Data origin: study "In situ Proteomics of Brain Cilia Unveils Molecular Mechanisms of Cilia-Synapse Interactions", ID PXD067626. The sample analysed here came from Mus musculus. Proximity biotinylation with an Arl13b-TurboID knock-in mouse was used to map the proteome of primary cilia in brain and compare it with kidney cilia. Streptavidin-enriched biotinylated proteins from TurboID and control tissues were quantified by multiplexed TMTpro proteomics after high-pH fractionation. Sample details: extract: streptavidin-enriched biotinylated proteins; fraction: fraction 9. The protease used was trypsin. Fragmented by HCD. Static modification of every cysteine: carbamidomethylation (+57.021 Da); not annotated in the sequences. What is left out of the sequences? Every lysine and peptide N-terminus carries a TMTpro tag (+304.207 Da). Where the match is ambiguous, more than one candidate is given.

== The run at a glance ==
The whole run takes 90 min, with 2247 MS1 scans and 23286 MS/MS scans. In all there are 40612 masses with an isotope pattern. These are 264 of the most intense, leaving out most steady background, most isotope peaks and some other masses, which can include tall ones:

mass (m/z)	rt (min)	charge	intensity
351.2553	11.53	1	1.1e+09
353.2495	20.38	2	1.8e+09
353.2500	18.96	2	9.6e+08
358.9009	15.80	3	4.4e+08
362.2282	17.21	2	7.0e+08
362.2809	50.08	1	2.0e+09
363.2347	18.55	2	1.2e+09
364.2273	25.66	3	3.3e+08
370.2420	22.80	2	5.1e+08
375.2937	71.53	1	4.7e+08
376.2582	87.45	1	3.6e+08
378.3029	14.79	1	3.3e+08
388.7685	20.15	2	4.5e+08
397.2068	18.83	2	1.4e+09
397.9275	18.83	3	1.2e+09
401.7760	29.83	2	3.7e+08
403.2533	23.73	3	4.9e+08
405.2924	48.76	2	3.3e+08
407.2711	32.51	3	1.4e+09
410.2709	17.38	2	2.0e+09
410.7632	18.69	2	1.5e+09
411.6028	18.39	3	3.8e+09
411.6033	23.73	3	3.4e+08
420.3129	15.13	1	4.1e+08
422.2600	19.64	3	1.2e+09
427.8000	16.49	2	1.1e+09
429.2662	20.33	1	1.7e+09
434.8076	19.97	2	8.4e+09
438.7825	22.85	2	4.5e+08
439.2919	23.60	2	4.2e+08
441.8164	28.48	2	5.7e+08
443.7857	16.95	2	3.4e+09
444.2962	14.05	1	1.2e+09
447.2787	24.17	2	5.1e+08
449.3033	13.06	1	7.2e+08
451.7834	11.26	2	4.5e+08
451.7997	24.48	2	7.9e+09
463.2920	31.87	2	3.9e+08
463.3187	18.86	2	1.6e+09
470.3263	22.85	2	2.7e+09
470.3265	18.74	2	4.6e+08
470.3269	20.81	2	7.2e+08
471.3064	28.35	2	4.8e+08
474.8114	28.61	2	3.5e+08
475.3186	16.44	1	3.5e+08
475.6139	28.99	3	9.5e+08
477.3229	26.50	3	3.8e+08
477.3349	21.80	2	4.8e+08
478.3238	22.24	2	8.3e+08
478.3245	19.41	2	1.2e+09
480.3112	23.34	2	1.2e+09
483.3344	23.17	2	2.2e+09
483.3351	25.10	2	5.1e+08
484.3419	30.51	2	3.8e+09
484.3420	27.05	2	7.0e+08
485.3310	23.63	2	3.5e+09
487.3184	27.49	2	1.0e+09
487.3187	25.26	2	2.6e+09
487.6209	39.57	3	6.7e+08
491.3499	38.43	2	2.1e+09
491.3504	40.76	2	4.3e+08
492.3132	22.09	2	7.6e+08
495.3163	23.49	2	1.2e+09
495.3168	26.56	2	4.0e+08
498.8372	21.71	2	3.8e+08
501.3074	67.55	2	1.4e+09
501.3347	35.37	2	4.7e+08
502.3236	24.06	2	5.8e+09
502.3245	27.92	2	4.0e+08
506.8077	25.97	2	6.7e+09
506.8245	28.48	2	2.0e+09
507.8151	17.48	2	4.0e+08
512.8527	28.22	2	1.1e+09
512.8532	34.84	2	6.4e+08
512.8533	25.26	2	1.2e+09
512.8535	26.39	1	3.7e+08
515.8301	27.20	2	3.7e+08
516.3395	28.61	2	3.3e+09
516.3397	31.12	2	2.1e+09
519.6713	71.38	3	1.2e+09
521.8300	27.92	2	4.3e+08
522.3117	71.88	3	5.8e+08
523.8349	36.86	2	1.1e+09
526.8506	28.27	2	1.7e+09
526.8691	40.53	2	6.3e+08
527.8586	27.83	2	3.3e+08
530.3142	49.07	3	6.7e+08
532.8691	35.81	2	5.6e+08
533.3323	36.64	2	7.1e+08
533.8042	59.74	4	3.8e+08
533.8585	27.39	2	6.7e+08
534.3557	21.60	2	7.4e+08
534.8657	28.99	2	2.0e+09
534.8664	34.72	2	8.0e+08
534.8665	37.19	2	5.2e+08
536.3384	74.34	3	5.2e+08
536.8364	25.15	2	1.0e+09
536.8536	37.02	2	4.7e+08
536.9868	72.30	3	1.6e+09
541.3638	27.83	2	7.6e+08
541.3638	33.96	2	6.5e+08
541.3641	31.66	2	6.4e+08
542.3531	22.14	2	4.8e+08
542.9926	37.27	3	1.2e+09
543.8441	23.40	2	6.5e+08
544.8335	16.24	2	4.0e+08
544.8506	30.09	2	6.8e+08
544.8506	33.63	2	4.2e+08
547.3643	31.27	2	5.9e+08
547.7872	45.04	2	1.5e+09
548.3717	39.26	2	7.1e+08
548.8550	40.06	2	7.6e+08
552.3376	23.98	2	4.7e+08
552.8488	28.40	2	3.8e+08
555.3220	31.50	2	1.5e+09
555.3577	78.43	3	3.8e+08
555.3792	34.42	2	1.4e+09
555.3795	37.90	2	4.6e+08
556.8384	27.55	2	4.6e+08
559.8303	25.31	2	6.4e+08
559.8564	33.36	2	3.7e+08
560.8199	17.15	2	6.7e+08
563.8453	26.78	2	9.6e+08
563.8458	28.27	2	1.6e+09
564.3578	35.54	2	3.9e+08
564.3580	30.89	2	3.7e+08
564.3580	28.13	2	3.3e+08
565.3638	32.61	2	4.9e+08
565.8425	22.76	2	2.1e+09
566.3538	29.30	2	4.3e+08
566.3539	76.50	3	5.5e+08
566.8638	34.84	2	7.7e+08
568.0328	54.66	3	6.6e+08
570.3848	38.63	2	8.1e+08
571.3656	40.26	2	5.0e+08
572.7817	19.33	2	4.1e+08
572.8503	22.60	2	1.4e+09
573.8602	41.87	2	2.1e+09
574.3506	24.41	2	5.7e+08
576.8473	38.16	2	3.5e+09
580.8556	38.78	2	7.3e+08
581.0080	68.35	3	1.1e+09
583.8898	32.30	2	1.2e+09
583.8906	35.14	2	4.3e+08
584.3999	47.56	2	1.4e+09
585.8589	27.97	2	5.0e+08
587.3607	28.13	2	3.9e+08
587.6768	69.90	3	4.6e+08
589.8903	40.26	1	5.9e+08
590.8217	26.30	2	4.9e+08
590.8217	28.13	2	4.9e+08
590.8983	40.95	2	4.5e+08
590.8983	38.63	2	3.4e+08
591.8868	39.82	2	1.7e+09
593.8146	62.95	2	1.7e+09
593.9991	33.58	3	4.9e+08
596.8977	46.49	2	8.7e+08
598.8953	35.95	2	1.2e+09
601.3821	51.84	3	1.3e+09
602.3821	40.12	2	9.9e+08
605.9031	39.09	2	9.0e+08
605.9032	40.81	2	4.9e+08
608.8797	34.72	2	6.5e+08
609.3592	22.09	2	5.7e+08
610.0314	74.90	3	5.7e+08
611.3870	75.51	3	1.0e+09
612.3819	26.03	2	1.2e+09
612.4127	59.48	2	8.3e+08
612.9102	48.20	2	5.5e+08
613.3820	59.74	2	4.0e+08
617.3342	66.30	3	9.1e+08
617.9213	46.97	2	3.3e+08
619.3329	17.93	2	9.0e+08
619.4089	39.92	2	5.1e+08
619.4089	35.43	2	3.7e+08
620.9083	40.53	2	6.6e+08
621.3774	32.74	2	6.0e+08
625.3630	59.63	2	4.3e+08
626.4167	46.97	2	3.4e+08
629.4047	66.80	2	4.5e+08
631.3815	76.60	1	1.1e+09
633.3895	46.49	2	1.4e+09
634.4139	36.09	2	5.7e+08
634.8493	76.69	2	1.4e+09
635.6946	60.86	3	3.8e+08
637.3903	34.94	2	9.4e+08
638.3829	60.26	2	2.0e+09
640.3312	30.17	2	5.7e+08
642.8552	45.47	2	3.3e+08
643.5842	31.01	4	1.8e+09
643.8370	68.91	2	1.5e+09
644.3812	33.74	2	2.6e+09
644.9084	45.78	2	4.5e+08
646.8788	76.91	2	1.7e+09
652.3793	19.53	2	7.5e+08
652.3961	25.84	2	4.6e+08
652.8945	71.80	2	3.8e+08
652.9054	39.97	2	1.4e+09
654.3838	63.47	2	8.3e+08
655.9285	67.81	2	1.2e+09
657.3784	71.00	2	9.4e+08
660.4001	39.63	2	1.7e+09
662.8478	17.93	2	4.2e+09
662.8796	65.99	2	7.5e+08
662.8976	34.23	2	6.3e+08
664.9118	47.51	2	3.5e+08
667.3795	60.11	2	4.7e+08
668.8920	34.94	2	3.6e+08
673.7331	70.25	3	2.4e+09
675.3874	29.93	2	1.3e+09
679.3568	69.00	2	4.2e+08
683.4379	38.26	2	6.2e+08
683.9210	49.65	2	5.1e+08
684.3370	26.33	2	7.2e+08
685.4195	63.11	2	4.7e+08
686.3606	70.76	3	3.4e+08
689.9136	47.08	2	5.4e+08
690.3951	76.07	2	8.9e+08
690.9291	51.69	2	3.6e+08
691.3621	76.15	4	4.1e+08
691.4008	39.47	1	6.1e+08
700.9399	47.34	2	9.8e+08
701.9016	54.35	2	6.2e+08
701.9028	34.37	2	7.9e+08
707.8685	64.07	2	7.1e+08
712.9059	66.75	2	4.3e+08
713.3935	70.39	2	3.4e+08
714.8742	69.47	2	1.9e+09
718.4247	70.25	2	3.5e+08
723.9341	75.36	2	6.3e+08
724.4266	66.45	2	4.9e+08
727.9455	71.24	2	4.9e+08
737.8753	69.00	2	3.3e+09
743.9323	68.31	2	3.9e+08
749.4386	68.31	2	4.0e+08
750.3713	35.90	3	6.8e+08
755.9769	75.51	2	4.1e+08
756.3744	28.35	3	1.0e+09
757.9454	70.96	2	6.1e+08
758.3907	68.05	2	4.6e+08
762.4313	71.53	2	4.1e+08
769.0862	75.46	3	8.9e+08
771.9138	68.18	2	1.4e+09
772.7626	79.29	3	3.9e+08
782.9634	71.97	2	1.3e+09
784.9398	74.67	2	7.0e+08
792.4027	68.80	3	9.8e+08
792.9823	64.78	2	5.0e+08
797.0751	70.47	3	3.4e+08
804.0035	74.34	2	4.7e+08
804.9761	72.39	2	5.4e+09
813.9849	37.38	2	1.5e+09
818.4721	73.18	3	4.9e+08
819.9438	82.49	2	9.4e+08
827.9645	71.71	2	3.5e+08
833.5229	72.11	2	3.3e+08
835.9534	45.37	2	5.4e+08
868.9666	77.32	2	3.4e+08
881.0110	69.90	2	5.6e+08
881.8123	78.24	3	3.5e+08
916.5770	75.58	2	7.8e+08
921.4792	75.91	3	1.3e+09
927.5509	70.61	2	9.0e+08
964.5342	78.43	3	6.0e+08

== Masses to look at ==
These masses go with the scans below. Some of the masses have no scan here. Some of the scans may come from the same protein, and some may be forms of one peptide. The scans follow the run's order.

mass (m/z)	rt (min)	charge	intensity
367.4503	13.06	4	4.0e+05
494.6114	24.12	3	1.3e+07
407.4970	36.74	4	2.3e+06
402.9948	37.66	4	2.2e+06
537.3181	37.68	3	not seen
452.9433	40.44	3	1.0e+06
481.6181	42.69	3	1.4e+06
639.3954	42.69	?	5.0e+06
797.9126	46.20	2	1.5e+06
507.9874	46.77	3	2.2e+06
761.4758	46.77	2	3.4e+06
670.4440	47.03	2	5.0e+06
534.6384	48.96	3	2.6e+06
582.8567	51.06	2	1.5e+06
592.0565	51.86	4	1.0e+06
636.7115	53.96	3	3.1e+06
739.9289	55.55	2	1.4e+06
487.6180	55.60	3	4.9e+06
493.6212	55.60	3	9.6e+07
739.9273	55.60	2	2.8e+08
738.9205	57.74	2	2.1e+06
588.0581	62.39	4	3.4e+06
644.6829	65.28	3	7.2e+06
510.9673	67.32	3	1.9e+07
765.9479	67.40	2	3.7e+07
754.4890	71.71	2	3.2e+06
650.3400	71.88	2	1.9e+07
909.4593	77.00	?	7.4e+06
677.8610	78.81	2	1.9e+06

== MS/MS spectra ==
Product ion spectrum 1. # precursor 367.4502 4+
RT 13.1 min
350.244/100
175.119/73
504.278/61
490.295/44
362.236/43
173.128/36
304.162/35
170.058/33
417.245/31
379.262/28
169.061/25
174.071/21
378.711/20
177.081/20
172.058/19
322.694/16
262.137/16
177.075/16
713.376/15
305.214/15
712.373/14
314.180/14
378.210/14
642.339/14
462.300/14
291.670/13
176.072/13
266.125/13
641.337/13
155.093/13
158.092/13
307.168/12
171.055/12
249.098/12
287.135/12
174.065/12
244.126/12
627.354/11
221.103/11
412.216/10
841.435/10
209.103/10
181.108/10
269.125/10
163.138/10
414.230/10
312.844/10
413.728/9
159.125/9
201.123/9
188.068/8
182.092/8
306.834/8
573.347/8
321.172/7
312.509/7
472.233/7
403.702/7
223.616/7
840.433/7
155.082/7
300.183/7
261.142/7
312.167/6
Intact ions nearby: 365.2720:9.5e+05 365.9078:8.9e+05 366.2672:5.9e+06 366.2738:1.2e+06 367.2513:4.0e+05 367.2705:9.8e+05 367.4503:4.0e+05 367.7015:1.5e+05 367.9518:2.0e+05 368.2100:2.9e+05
Hits:
#1 GQHQAHSLER - secure, 99%
From: Myelin proteolipid protein (Plp1, P60202)
Annotation: 158.09 = y1-NH3, 175.12 = y1, 244.13 = y4-NH3(2+), 287.14 = y2-NH3, 304.16 = y2, 305.21 = whole tag, 312.17 = y5-H2O(2+), 314.18 = b3(2+), 321.17 = y5(2+), 362.24 = b1, 378.21 = b4(2+), 413.73 = b5(2+), 417.25 = y3, 462.30 = a2, 490.30 = b2, 504.28 = y4, 627.35 = b3, 641.34 = y5, 712.37 = y6, 840.43 = y7

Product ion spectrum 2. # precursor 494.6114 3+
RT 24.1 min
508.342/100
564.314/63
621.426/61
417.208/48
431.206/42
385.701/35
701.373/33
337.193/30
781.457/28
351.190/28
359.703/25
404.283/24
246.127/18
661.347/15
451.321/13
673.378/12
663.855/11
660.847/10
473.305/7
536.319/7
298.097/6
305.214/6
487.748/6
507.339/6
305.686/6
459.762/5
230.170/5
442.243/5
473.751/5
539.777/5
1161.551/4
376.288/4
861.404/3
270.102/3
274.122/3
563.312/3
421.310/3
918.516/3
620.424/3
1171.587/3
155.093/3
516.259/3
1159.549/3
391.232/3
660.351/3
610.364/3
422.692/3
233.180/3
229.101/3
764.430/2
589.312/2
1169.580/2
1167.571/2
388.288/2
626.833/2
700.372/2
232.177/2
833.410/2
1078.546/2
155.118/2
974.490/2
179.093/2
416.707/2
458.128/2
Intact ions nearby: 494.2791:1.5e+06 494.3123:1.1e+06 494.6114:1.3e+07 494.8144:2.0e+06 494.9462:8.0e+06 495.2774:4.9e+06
Hits:
#1 VCHCLGK - secure, 99%
From: Myelin proteolipid protein (Plp1, P60202)
Annotation: 246.13 = internal CL-CO, 270.10 = internal CH-CO, 274.12 = internal CL, 298.10 = internal CH, 305.21 = whole tag, 351.19 = b3(2+), 376.29 = a1, 391.23 = y4(2+), 404.28 = b1, 431.21 = b4(2+), 451.32 = y1, 458.13 = internal CHC, 459.76 = y5(2+), 487.75 = b5(2+), 508.34 = y2, 516.26 = b6(2+), 536.32 = a2, 539.78 = y6(2+), 564.31 = b2, 621.43 = y3, 673.38 = a3, 701.37 = b3, 764.43 = y4-NH3, 781.46 = y4, 833.41 = a4, 861.40 = b4, 918.52 = y5, 974.49 = b5, 1078.55 = y6

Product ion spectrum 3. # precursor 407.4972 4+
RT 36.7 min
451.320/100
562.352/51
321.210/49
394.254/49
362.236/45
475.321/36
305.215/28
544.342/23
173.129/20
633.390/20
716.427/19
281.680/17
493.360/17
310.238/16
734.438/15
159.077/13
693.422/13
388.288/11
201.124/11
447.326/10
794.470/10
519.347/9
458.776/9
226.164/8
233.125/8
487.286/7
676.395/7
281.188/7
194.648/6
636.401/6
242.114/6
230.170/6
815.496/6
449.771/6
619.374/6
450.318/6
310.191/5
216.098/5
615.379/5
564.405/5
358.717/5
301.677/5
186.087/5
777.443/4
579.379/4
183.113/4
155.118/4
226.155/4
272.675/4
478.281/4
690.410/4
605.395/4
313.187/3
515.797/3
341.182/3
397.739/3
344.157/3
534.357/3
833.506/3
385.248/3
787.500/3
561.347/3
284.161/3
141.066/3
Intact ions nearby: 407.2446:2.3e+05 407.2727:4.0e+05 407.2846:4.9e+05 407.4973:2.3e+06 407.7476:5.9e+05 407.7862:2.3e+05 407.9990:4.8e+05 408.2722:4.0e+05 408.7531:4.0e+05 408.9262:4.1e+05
Hits:
#1 GLSATVTGGQK - secure, 99%
From: Myelin proteolipid protein (Plp1, P60202)
Annotation: 141.07 = internal SA-H2O, 159.08 = internal SA, 173.13 = internal LS-CO, 183.11 = internal LS-H2O, 186.09 = internal GQ, 201.12 = internal LS, 216.10 = internal TGG, 226.16 = y1(2+), 281.68 = y2-NH3(2+), 305.22 = whole tag, 310.19 = y3-NH3(2+), 344.16 = internal TGGQ, 362.24 = b1, 397.74 = y5(2+), 447.33 = a2, 451.32 = y1, 475.32 = b2, 534.36 = a3, 544.34 = b3-H2O, 562.35 = b3, 579.38 = y2, 605.40 = a4, 615.38 = b4-H2O, 619.37 = y3-NH3, 633.39 = b4, 636.40 = y3, 676.40 = y4-NH3, 693.42 = y4, 716.43 = b5-H2O, 734.44 = b5, 777.44 = y5-NH3, 794.47 = y5, 815.50 = b6-H2O, 833.51 = b6

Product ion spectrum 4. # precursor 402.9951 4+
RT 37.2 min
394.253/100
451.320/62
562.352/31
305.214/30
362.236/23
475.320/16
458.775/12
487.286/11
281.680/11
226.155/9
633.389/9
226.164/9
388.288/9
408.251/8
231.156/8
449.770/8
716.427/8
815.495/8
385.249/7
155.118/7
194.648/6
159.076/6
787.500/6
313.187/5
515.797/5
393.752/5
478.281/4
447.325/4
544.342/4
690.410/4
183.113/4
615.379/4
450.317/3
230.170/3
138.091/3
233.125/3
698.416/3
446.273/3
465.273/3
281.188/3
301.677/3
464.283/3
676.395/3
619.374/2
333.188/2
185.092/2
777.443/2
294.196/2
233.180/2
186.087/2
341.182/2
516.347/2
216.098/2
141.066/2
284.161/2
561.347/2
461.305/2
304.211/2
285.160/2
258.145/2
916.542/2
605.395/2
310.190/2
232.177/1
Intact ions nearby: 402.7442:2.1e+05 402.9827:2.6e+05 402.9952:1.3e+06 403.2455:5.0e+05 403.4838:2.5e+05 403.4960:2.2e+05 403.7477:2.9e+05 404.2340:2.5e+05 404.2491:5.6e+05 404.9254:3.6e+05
Hits: none found

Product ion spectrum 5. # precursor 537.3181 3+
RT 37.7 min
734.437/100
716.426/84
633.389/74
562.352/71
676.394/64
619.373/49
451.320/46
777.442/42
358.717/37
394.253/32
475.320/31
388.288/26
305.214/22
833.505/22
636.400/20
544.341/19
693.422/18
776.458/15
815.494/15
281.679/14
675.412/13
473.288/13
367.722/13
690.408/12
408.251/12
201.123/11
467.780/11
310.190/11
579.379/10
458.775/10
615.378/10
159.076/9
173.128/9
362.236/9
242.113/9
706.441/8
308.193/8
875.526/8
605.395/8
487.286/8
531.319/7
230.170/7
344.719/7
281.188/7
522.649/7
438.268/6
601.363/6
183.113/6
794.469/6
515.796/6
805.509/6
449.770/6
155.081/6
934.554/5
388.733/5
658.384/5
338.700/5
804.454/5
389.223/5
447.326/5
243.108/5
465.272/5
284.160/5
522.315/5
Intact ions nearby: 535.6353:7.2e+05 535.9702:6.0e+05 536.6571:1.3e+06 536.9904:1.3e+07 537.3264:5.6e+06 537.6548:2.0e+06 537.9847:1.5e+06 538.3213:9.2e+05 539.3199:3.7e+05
Hits: unidentified

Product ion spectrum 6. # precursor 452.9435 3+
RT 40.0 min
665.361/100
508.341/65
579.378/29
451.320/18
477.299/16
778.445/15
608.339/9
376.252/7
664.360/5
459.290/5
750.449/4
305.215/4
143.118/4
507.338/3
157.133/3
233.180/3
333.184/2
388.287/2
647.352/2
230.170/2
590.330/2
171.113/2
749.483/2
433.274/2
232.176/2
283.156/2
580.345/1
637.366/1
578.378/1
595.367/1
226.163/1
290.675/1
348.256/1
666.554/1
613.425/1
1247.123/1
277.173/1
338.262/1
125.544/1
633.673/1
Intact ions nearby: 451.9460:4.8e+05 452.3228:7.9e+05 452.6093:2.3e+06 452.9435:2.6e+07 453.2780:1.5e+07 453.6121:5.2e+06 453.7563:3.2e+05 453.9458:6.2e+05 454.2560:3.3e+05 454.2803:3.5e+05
Hits:
#1 ATMGLAGK - secure, 99%
From: Alpha-1,3/1,6-mannosyltransferase ALG2 (Alg2, Q9DBE8)
Annotation: 143.12 = internal GL-CO, 171.11 = internal GL, 226.16 = y1(2+), 305.22 = whole tag, 348.26 = a1, 376.25 = b1, 451.32 = y1, 459.29 = b2-H2O, 477.30 = b2, 508.34 = y2, 579.38 = y3, 580.35 = a3, 590.33 = b3-H2O, 608.34 = b3, 637.37 = a4, 647.35 = b4-H2O, 665.36 = b4, 749.48 = y5, 750.45 = a5, 778.45 = b5

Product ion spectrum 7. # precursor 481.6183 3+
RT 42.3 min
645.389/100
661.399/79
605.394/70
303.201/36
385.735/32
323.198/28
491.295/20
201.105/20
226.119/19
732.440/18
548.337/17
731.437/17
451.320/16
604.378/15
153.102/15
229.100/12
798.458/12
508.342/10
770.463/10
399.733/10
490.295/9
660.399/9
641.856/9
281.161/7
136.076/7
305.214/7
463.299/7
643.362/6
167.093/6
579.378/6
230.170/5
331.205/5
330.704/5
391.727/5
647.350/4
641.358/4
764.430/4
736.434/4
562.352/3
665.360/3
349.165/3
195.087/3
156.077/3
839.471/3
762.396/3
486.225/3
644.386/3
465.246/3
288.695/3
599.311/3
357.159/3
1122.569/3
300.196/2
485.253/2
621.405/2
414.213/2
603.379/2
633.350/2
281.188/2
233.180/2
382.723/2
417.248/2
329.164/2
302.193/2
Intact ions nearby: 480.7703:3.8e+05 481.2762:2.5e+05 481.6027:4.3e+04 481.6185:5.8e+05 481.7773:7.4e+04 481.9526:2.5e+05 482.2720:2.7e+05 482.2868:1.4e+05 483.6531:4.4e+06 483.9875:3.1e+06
Hits:
#1 WLGHPD(-18.01)K - probable, 90%
From: Myelin proteolipid protein (Plp1, P60202)
Annotation: 167.09 = internal GH-CO, 195.09 = internal GH, 305.21 = whole tag, 323.20 = y3(2+), 382.72 = y4-H2O(2+), 391.73 = y4(2+), 399.73 = b4(2+), 451.32 = y1, 463.30 = a1, 491.30 = b1, 548.34 = y2, 604.38 = b2, 645.39 = y3, 661.40 = b3, 770.46 = a4, 798.46 = b4, 839.47 = y5

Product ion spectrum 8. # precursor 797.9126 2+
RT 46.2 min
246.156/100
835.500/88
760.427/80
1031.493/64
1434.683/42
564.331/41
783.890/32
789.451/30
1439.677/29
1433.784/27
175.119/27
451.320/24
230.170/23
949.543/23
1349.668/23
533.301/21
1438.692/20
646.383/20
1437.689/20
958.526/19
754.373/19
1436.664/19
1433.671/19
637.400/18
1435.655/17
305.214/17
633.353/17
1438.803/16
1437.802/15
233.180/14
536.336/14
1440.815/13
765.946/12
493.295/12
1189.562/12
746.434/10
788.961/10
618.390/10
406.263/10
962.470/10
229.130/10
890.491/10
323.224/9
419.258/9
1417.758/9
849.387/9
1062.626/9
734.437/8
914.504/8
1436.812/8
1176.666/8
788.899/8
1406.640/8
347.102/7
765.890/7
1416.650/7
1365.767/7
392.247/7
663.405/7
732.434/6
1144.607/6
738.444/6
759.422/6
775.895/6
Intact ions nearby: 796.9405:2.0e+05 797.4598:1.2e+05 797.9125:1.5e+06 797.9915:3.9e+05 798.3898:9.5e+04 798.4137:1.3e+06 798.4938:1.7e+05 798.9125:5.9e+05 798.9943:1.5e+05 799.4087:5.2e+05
Hits:
#1 TSAS(-18.01)IGSLCADAR - probable, 90%
From: Myelin proteolipid protein (Plp1, P60202)
Annotation: 175.12 = y1, 229.13 = y2-NH3, 246.16 = y2, 305.21 = whole tag, 347.10 = internal CAD, 406.26 = b1, 493.30 = b2, 536.34 = a3, 564.33 = b3, 633.35 = b4, 746.43 = b5, 849.39 = y8, 890.49 = b7, 962.47 = y9, 1031.49 = y10, 1189.56 = y12, 1349.67 = b11

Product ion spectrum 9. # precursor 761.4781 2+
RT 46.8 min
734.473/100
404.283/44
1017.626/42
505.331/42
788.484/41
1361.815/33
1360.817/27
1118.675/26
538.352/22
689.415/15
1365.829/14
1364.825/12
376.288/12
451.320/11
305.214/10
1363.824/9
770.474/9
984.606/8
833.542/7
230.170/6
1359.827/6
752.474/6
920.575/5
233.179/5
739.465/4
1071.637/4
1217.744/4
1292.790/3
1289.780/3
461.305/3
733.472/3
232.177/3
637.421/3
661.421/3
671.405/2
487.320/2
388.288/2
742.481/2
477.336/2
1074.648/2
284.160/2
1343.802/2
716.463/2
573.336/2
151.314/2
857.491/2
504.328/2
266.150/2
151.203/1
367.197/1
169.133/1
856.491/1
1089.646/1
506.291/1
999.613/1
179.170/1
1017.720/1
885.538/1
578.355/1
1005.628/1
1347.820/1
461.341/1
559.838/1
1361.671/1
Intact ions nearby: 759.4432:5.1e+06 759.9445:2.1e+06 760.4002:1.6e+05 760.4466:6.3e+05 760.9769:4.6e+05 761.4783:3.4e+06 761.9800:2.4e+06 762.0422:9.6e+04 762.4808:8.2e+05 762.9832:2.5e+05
Hits:
#1 VTPSVPVSK - secure, 99%
From: Lipopolysaccharide-responsive and beige-like anchor protein (Lrba, Q9ESE1)
Annotation: 266.15 = internal PSV-H2O, 284.16 = internal PSV, 305.21 = whole tag, 376.29 = a1, 404.28 = b1, 451.32 = y1, 477.34 = a2, 487.32 = b2-H2O, 505.33 = b2, 538.35 = y2, 559.84 = y8(2+), 637.42 = y3, 661.42 = a4, 671.41 = b4-H2O, 689.42 = b4, 716.46 = y4-H2O, 734.47 = y4, 752.47 = prec-H2O(2+), 770.47 = b5-H2O, 788.48 = b5, 833.54 = y5, 885.54 = b6, 920.58 = y6, 984.61 = b7, 999.61 = y7-H2O, 1017.63 = y7, 1071.64 = b8, 1118.68 = y8

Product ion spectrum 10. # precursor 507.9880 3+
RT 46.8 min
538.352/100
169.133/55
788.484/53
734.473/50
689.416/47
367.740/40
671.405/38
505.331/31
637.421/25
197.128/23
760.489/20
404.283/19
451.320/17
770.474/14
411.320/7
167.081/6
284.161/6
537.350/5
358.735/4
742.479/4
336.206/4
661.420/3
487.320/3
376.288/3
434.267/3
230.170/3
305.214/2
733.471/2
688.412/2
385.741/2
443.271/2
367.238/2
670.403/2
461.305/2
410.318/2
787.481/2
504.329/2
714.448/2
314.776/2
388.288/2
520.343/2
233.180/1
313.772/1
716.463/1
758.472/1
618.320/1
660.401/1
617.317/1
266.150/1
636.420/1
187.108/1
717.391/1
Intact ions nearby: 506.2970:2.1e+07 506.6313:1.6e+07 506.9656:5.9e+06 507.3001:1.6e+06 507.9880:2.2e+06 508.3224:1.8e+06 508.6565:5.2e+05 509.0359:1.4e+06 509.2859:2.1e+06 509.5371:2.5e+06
Same neutral mass as scan 9, at another charge and at about the same time. The peaks in common include that scan's b1, b2, b4, b5, y1, y2, y3 and y4.
Hits:
#1 VTPSVPVSK - secure, 99%
From: Lipopolysaccharide-responsive and beige-like anchor protein (Lrba, Q9ESE1)
Annotation: 169.13 = internal VP-CO, 187.11 = internal SV, 197.13 = internal VP, 266.15 = internal PSV-H2O, 284.16 = internal PSV, 305.21 = whole tag, 358.74 = y4-H2O(2+), 367.74 = y4(2+), 376.29 = a1, 404.28 = b1, 451.32 = y1, 487.32 = b2-H2O, 505.33 = b2, 520.34 = y2-H2O, 538.35 = y2, 637.42 = y3, 661.42 = a4, 671.41 = b4-H2O, 689.42 = b4, 716.46 = y4-H2O, 734.47 = y4, 760.49 = a5, 770.47 = b5-H2O, 788.48 = b5

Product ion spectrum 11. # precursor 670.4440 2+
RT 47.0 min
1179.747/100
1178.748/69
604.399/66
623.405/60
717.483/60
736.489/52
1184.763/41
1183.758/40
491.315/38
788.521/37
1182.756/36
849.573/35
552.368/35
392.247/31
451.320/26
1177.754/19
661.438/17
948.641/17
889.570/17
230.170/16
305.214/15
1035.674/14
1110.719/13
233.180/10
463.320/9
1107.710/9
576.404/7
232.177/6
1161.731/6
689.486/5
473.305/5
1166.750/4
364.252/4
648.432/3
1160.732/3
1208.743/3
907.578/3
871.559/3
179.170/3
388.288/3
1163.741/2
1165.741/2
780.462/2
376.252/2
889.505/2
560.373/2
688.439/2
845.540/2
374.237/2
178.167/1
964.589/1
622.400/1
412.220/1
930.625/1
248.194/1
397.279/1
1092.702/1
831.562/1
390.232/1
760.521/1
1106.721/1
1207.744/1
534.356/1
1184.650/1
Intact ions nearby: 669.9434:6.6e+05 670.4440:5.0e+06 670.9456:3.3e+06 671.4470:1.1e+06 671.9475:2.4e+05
Hits:
#1 SVIIATK - secure, 99%
From: Lipopolysaccharide-responsive and beige-like anchor protein (Lrba, Q9ESE1)
Annotation: 305.21 = whole tag, 364.25 = a1, 392.25 = b1, 397.28 = internal VIIA, 451.32 = y1, 463.32 = a2, 473.31 = b2-H2O, 491.32 = b2, 534.36 = y2-H2O, 552.37 = y2, 576.40 = a3, 604.40 = b3, 623.41 = y3, 661.44 = prec-H2O(2+), 689.49 = a4, 717.48 = b4, 736.49 = y4, 760.52 = a5, 788.52 = b5, 831.56 = y5-H2O, 849.57 = y5, 871.56 = b6-H2O, 889.57 = b6, 930.63 = y6-H2O, 948.64 = y6

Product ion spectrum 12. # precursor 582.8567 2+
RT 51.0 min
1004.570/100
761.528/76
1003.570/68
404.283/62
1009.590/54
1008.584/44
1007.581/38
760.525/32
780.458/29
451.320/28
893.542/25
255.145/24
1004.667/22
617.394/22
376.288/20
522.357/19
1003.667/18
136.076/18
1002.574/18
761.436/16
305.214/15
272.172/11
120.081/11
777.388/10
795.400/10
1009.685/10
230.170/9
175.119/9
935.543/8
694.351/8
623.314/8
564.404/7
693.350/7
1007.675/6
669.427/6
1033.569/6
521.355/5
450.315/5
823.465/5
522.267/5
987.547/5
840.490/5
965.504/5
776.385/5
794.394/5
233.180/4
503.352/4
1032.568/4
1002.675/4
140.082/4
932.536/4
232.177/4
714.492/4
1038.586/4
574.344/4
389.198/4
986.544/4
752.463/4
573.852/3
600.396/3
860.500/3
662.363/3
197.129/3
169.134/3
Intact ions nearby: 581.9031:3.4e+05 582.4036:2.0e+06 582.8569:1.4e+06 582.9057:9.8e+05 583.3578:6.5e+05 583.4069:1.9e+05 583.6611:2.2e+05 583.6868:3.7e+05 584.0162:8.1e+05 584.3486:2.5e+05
Hits:
#1 VVNYLPR - secure, 98%
From: Lipopolysaccharide-responsive and beige-like anchor protein (Lrba, Q9ESE1)
Annotation: 136.08 = Imm-Y, 175.12 = y1, 255.15 = y2-NH3, 272.17 = y2, 305.21 = whole tag, 376.29 = a1, 404.28 = b1, 503.35 = b2, 573.85 = prec-H2O(2+), 574.34 = prec-NH3(2+), 617.39 = b3, 662.36 = y5, 752.46 = a4, 761.44 = y6, 780.46 = b4, 893.54 = b5

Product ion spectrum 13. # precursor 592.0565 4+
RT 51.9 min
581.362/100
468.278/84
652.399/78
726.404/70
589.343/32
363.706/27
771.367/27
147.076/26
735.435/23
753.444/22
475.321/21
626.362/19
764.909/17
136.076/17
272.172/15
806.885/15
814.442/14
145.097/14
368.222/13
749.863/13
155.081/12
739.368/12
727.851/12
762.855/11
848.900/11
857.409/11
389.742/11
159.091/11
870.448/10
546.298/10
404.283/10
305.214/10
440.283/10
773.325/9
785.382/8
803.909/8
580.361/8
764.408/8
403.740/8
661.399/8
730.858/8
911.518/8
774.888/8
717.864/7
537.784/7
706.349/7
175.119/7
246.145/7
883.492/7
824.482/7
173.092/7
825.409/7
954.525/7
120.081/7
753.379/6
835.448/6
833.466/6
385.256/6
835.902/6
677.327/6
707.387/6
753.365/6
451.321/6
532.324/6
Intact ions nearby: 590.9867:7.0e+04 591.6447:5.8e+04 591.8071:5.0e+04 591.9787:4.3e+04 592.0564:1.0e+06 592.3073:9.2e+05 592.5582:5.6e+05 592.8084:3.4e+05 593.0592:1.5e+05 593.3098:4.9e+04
Hits:
#1 YLATASTM(+15.99)DHAR(+0.98)HGFLPR - probable, 90%
From: Myelin basic protein (Mbp, P04370)
Annotation: 120.08 = Imm-F, 136.08 = Imm-Y, 145.10 = internal AT-CO, 155.08 = internal AT-H2O, 173.09 = internal AT, 175.12 = y1, 272.17 = y2, 305.21 = whole tag, 363.71 = y6(2+), 385.26 = y3, 440.28 = a1, 468.28 = b1, 532.32 = y4, 537.78 = y9-NH3(2+), 546.30 = y9(2+), 581.36 = b2, 589.34 = y5, 652.40 = b3, 677.33 = y11(2+), 706.35 = b10(2+), 726.40 = y6, 727.85 = y12(2+), 735.44 = b4-H2O, 739.37 = y13-CH4SO(2+), 753.44 = b4, 762.86 = y13-NH3(2+), 771.37 = y13(2+), 774.89 = y14-CH4SO(2+), 806.89 = y14(2+), 824.48 = b5, 825.41 = y15-CH4SO(2+), 848.90 = y15-NH3(2+), 857.41 = y15(2+), 883.49 = y7, 911.52 = b6, 954.53 = y8

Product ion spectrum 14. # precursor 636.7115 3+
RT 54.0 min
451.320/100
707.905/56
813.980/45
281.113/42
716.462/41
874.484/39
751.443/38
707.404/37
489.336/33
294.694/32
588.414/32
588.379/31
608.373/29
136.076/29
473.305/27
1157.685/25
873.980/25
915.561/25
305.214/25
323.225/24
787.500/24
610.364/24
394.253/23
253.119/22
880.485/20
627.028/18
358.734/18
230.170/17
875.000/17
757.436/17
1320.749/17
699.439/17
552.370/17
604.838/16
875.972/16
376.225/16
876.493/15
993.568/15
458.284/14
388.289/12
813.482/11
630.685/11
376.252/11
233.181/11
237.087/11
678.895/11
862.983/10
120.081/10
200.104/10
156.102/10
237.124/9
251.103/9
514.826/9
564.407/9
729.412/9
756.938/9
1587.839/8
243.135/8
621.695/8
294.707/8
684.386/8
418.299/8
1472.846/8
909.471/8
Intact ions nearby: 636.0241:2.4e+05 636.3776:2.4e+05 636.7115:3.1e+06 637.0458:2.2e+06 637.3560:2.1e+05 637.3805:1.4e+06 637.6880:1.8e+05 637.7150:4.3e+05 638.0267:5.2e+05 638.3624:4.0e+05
Hits:
#1 ALVQAQLEYHK - secure, 99%
From: Endophilin-A1 (Sh3gl2, Q62420)
Annotation: 136.08 = Imm-Y, 294.69 = y2(2+), 305.21 = whole tag, 376.23 = y3(2+), 376.25 = b1, 451.32 = y1, 489.34 = b2, 588.38 = y2, 699.44 = b4-NH3, 716.46 = b4, 729.41 = b10(2+), 751.44 = y3, 787.50 = b5, 880.49 = y4, 915.56 = b6, 993.57 = y5, 1157.69 = b8, 1320.75 = b9

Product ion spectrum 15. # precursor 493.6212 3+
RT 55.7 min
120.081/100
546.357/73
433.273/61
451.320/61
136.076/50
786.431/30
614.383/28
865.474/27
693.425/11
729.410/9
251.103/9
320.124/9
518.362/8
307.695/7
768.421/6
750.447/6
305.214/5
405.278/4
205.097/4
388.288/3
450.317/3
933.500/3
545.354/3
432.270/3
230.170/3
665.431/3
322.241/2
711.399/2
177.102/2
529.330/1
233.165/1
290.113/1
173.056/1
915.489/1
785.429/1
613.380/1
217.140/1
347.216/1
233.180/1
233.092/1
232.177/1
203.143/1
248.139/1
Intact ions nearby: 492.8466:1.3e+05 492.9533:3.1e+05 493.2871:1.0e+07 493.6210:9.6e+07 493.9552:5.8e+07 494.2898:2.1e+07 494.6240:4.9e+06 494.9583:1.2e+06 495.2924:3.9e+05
Hits:
#1 QIFGDYK - secure, 99%
From: Myelin proteolipid protein (Plp1, P60202)
Annotation: 120.08 = Imm-F, 136.08 = Imm-Y, 173.06 = internal GD, 177.10 = internal FG-CO, 205.10 = internal FG, 305.21 = whole tag, 307.70 = y2(2+), 320.12 = internal FGD, 405.28 = a1, 433.27 = b1, 451.32 = y1, 518.36 = a2, 529.33 = b2-NH3, 546.36 = b2, 614.38 = y2, 665.43 = a3, 693.43 = b3, 711.40 = y3-H2O, 729.41 = y3, 750.45 = b4, 768.42 = y4-H2O, 786.43 = y4, 865.47 = b5, 915.49 = y5-H2O, 933.50 = y5

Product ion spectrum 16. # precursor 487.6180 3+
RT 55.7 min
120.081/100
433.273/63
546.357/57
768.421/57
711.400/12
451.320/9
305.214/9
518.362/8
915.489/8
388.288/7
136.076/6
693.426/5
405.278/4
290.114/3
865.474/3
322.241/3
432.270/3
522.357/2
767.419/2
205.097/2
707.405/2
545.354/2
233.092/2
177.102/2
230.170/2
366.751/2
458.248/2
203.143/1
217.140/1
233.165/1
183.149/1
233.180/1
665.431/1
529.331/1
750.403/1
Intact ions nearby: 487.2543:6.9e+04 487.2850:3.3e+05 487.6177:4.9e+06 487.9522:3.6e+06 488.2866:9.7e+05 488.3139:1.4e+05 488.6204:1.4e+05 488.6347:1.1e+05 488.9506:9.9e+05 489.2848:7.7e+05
Relative to scan 15, this peptide measures about 18.01 Da lighter. Shared peaks include that scan's b1, b2, b3 and y1. Shifted by that mass: scan 15's y3 to 711.40, y4 to 768.42, y5 to 915.49.
Hits:
#1 QIFGD(-18.01)YK - favoured, 70%
From: Myelin proteolipid protein (Plp1, P60202), if the peptide is right
Annotation: 120.08 = Imm-F, 136.08 = Imm-Y, 177.10 = internal FG-CO, 205.10 = internal FG, 305.21 = whole tag, 405.28 = a1, 433.27 = b1, 451.32 = y1, 458.25 = y5(2+), 518.36 = a2, 529.33 = b2-NH3, 546.36 = b2, 665.43 = a3, 693.43 = b3, 711.40 = y3, 768.42 = y4, 915.49 = y5

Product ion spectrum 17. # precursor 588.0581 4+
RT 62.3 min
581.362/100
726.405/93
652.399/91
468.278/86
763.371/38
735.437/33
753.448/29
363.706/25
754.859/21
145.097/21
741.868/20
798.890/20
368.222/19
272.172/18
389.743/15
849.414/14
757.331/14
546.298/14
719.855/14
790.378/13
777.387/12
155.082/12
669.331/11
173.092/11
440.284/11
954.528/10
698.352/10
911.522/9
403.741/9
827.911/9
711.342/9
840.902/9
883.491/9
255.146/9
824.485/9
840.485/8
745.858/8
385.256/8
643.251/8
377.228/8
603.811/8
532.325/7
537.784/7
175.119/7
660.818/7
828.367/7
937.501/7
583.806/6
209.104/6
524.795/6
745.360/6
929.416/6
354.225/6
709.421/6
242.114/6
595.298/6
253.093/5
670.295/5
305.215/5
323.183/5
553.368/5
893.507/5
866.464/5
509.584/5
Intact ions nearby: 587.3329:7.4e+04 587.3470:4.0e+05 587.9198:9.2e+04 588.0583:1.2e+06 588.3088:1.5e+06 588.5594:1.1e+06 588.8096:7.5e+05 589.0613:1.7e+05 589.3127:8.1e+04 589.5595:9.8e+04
Relative to scan 13, the neutral mass is about 15.99 Da lighter. Recurring here: that scan's y2, y3, y4, y6, y6(2+), y7, y8 and y9(2+). Shifted by that mass, divided by the ion's charge: that scan's b10(2+) to 698.35, y11(2+) to 669.33, y12(2+) to 719.86, y13(2+) to 763.37, y14(2+) to 798.89.
Hits:
#1 YLATASTMDHAR(+0.98)HGFLPR - probable, 90%
From: Myelin basic protein (Mbp, P04370)
Annotation: 145.10 = internal AT-CO, 155.08 = internal AT-H2O, 173.09 = internal AT, 175.12 = y1, 209.10 = internal HA, 253.09 = internal DH, 255.15 = y2-NH3, 272.17 = y2, 305.22 = whole tag, 363.71 = y6(2+), 385.26 = y3, 440.28 = a1, 468.28 = b1, 532.33 = y4, 537.78 = y9-NH3(2+), 546.30 = y9(2+), 553.37 = a2, 581.36 = b2, 583.81 = prec-NH3(4+), 595.30 = y10-NH3(2+), 603.81 = y10(2+), 652.40 = b3, 660.82 = y11-NH3(2+), 669.33 = y11(2+), 698.35 = b10(2+), 711.34 = y12-NH3(2+), 719.86 = y12(2+), 726.41 = y6, 735.44 = b4-H2O, 753.45 = b4, 754.86 = y13-NH3(2+), 763.37 = y13(2+), 790.38 = y14-NH3(2+), 798.89 = y14(2+), 824.49 = b5, 840.90 = y15-NH3(2+), 849.41 = y15(2+), 866.46 = y7-NH3, 883.49 = y7, 893.51 = b6-H2O, 911.52 = b6, 937.50 = y8-NH3, 954.53 = y8

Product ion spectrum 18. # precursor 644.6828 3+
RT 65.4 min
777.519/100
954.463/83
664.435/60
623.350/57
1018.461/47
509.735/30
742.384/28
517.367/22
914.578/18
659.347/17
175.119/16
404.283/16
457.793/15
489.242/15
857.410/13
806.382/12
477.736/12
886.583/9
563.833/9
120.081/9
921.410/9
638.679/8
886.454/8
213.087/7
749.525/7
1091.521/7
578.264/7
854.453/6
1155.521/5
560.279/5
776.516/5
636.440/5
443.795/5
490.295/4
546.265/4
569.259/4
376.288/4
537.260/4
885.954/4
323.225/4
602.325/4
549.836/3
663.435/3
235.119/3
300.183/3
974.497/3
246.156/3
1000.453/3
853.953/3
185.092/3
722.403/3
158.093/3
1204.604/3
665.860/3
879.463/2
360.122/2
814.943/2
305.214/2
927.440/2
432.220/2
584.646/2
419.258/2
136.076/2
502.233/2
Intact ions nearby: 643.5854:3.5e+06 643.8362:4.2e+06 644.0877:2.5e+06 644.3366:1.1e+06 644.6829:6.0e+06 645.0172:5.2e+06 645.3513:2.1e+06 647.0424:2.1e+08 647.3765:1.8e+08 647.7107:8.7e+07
Hits:
#1 VLFLHPDM(+15.99)GIGGAER - secure, 99%
From: Alpha-1,3/1,6-mannosyltransferase ALG2 (Alg2, Q9DBE8)
Annotation: 120.08 = Imm-F, 158.09 = y1-NH3, 175.12 = y1, 185.09 = internal PD-CO, 213.09 = internal PD, 235.12 = internal HP, 305.21 = whole tag, 360.12 = internal PDM(+15.99), 376.29 = a1, 404.28 = b1, 432.22 = y4, 457.79 = b5(2+), 477.74 = y10-CH4SO(2+), 489.24 = y5, 509.74 = y10(2+), 517.37 = b2, 546.27 = y11-CH4SO(2+), 563.83 = b7(2+), 569.26 = y11-H2O(2+), 578.26 = y11(2+), 602.33 = y6, 623.35 = prec-CH4SO(3+), 636.44 = a3, 638.68 = prec-H2O(3+), 659.35 = y7, 664.44 = b3, 665.86 = b9(2+), 722.40 = b10(2+), 742.38 = y8-CH4SO, 749.53 = a4, 777.52 = b4, 806.38 = y8, 814.94 = b13(2+), 857.41 = y9-CH4SO, 879.46 = b14(2+), 886.58 = a5, 914.58 = b5, 921.41 = y9, 954.46 = y10-CH4SO, 1000.45 = y10-H2O, 1018.46 = y10, 1091.52 = y11-CH4SO, 1155.52 = y11, 1204.60 = y12-CH4SO

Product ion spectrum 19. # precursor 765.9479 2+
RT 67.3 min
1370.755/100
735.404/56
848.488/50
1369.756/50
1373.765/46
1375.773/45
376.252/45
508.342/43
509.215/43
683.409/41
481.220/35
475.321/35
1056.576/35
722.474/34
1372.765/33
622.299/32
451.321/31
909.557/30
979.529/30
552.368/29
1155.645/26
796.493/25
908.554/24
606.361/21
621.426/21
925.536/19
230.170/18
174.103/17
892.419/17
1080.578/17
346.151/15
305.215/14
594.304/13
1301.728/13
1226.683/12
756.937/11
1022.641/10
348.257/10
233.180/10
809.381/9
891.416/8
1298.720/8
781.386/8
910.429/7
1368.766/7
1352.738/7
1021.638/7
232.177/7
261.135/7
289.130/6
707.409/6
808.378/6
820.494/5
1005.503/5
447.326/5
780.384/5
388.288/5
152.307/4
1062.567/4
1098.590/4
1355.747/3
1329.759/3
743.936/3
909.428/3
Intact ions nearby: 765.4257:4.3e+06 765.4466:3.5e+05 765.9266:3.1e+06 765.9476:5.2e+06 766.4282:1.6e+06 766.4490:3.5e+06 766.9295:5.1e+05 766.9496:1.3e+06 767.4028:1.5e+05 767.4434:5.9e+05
Hits:
#1 AVMEIMTK - secure, 99%
From: Endophilin-A1 (Sh3gl2, Q62420)
Annotation: 305.22 = whole tag, 348.26 = a1, 376.25 = b1, 447.33 = a2, 451.32 = y1, 475.32 = b2, 552.37 = y2, 606.36 = b3, 683.41 = y3, 707.41 = a4, 735.40 = b4, 756.94 = prec-H2O(2+), 796.49 = y4, 820.49 = a5, 848.49 = b5, 925.54 = y5, 979.53 = b6, 1056.58 = y6, 1062.57 = b7-H2O, 1080.58 = b7, 1155.65 = y7

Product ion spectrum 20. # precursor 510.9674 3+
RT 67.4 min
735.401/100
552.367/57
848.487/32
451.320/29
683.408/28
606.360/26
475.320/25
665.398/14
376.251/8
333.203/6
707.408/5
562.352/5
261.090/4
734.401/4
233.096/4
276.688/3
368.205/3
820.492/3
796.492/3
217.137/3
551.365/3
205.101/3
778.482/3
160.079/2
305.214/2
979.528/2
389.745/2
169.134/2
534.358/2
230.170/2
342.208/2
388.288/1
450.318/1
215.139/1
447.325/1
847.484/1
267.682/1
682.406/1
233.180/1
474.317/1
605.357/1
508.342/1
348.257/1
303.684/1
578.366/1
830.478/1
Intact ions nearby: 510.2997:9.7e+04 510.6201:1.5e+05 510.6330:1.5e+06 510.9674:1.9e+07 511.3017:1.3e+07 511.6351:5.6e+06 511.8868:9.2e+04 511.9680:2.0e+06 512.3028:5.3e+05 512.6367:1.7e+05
The same neutral mass as scan 19, at another charge and at about the same time. Shared peaks include scan 19's b3, b4, b5, b6, y1, y2, y3 and y4.
Hits:
#1 AVMEIMTK - secure, 99%
From: Endophilin-A1 (Sh3gl2, Q62420)
Annotation: 205.10 = internal MT-CO, 233.10 = internal MT, 261.09 = internal ME, 267.68 = y2-H2O(2+), 276.69 = y2(2+), 305.21 = whole tag, 333.20 = y3-H2O(2+), 342.21 = y3(2+), 348.26 = a1, 376.25 = b1, 389.75 = y4-H2O(2+), 447.33 = a2, 451.32 = y1, 475.32 = b2, 534.36 = y2-H2O, 552.37 = y2, 578.37 = a3, 606.36 = b3, 665.40 = y3-H2O, 683.41 = y3, 707.41 = a4, 735.40 = b4, 778.48 = y4-H2O, 796.49 = y4, 820.49 = a5, 830.48 = b5-H2O, 848.49 = b5, 979.53 = b6

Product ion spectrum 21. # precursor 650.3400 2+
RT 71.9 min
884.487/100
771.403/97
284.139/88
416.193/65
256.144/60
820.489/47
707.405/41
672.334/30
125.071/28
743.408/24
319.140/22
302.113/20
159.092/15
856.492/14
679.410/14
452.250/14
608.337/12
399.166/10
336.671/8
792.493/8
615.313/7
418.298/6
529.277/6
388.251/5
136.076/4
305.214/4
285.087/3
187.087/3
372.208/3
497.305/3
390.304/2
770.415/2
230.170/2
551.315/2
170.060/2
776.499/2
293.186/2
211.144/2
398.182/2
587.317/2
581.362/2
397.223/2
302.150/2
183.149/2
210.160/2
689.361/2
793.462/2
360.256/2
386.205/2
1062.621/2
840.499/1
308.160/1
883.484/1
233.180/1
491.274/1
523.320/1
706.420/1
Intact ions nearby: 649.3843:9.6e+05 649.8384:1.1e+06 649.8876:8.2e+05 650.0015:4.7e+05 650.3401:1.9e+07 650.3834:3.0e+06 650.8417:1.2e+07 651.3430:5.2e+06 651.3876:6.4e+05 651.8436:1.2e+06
Hits:
#1 M(+15.99)YGVLPWN - secure, 99%
From: Myelin proteolipid protein (Plp1, P60202)
Annotation: 136.08 = Imm-Y, 159.09 = Imm-W, 183.15 = internal LP-CO, 211.14 = internal LP, 256.14 = internal PW-CO, 284.14 = internal PW, 302.11 = y2-NH3, 305.21 = whole tag, 319.14 = y2, 397.22 = internal LPW, 398.18 = y3-H2O, 399.17 = y3-NH3, 416.19 = y3, 452.25 = b1, 529.28 = y4, 551.32 = b2-CH4SO, 587.32 = a2, 608.34 = b3-CH4SO, 615.31 = b2, 672.33 = b3, 707.41 = b4-CH4SO, 743.41 = a4, 771.40 = b4, 820.49 = b5-CH4SO, 856.49 = a5, 884.49 = b5

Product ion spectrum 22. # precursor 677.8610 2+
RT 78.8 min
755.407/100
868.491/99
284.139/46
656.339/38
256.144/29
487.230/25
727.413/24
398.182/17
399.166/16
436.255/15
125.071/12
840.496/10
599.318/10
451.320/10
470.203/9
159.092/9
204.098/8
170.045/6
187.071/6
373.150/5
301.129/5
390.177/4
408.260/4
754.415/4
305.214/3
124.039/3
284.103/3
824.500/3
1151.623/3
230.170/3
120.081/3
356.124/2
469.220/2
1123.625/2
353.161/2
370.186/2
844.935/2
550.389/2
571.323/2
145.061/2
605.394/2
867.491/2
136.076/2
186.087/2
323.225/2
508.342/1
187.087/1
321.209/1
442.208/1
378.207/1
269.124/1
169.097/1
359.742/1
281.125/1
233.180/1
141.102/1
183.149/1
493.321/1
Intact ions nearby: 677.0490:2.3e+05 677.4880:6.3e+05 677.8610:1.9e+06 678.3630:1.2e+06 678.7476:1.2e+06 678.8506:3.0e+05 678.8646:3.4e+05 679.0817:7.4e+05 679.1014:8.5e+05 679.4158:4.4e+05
Hits:
#1 MYGVLPWNA - secure, 99%
From: Myelin proteolipid protein (Plp1, P60202)
Annotation: 136.08 = Imm-Y, 159.09 = Imm-W, 186.09 = y2-H2O, 187.07 = y2-NH3, 204.10 = y2, 256.14 = internal PW-CO, 284.14 = internal PW, 301.13 = internal WN, 305.21 = whole tag, 373.15 = y3-NH3, 390.18 = y3, 398.18 = internal PWN, 408.26 = a1, 436.26 = b1, 469.22 = y4-H2O, 470.20 = y4-NH3, 487.23 = y4, 571.32 = a2, 599.32 = b2, 656.34 = b3, 727.41 = a4, 755.41 = b4, 840.50 = a5, 868.49 = b5, 1123.63 = a7, 1151.62 = b7

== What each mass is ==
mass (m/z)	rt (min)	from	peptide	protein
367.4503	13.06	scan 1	GQHQAHSLER	Plp1
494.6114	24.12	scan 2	VCHCLGK	Plp1
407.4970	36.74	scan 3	GLSATVTGGQK	Plp1
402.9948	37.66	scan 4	unknown	-
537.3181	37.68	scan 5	unknown	-
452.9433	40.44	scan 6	ATMGLAGK	Alg2
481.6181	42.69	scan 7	WLGHPD(-18.01)K	Plp1
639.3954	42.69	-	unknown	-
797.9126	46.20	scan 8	TSAS(-18.01)IGSLCADAR	Plp1
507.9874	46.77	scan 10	VTPSVPVSK	Lrba
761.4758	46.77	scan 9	VTPSVPVSK	Lrba
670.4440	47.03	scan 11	SVIIATK	Lrba
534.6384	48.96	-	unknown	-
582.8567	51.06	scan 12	VVNYLPR	Lrba
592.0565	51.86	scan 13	YLATASTM(+15.99)DHAR(+0.98)HGFLPR	Mbp
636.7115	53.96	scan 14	ALVQAQLEYHK	Sh3gl2
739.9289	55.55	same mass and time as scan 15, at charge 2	QIFGDYK	Plp1
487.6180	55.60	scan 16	QIFGD(-18.01)YK (uncertain)	Plp1, if the peptide is right
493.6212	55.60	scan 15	QIFGDYK	Plp1
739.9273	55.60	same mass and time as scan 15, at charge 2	QIFGDYK	Plp1
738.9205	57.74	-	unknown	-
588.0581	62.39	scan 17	YLATASTMDHAR(+0.98)HGFLPR	Mbp
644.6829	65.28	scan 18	VLFLHPDM(+15.99)GIGGAER	Alg2
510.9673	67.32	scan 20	AVMEIMTK	Sh3gl2
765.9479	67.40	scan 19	AVMEIMTK	Sh3gl2
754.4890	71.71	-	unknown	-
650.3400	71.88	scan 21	M(+15.99)YGVLPWN	Plp1
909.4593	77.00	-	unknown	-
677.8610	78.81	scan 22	MYGVLPWNA	Plp1

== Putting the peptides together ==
- Scans 1, 2, 3, 7, 8, 15, 21 and 22: 8 peptides of Myelin proteolipid protein (Plp1, P60202). These scans cover residues 99-105, 112-122, 128-151 and 193-214 of its 277 residues. Scan 16 may belong here too.
- Scans 6 and 18: 2 peptides of Alpha-1,3/1,6-mannosyltransferase ALG2 (Alg2, Q9DBE8). These scans cover residues 17-31 and 384-391 of its 415 residues.
- Scans 9, 10, 11 and 12: 3 peptides of Lipopolysaccharide-responsive and beige-like anchor protein (Lrba, Q9ESE1). These scans cover residues 1669-1677, 1728-1734 and 2169-2175 of its 2856 residues.
- Scans 14, 19 and 20: 2 peptides of Endophilin-A1 (Sh3gl2, Q62420). These scans cover residues 46-53 and 217-227 of its 352 residues.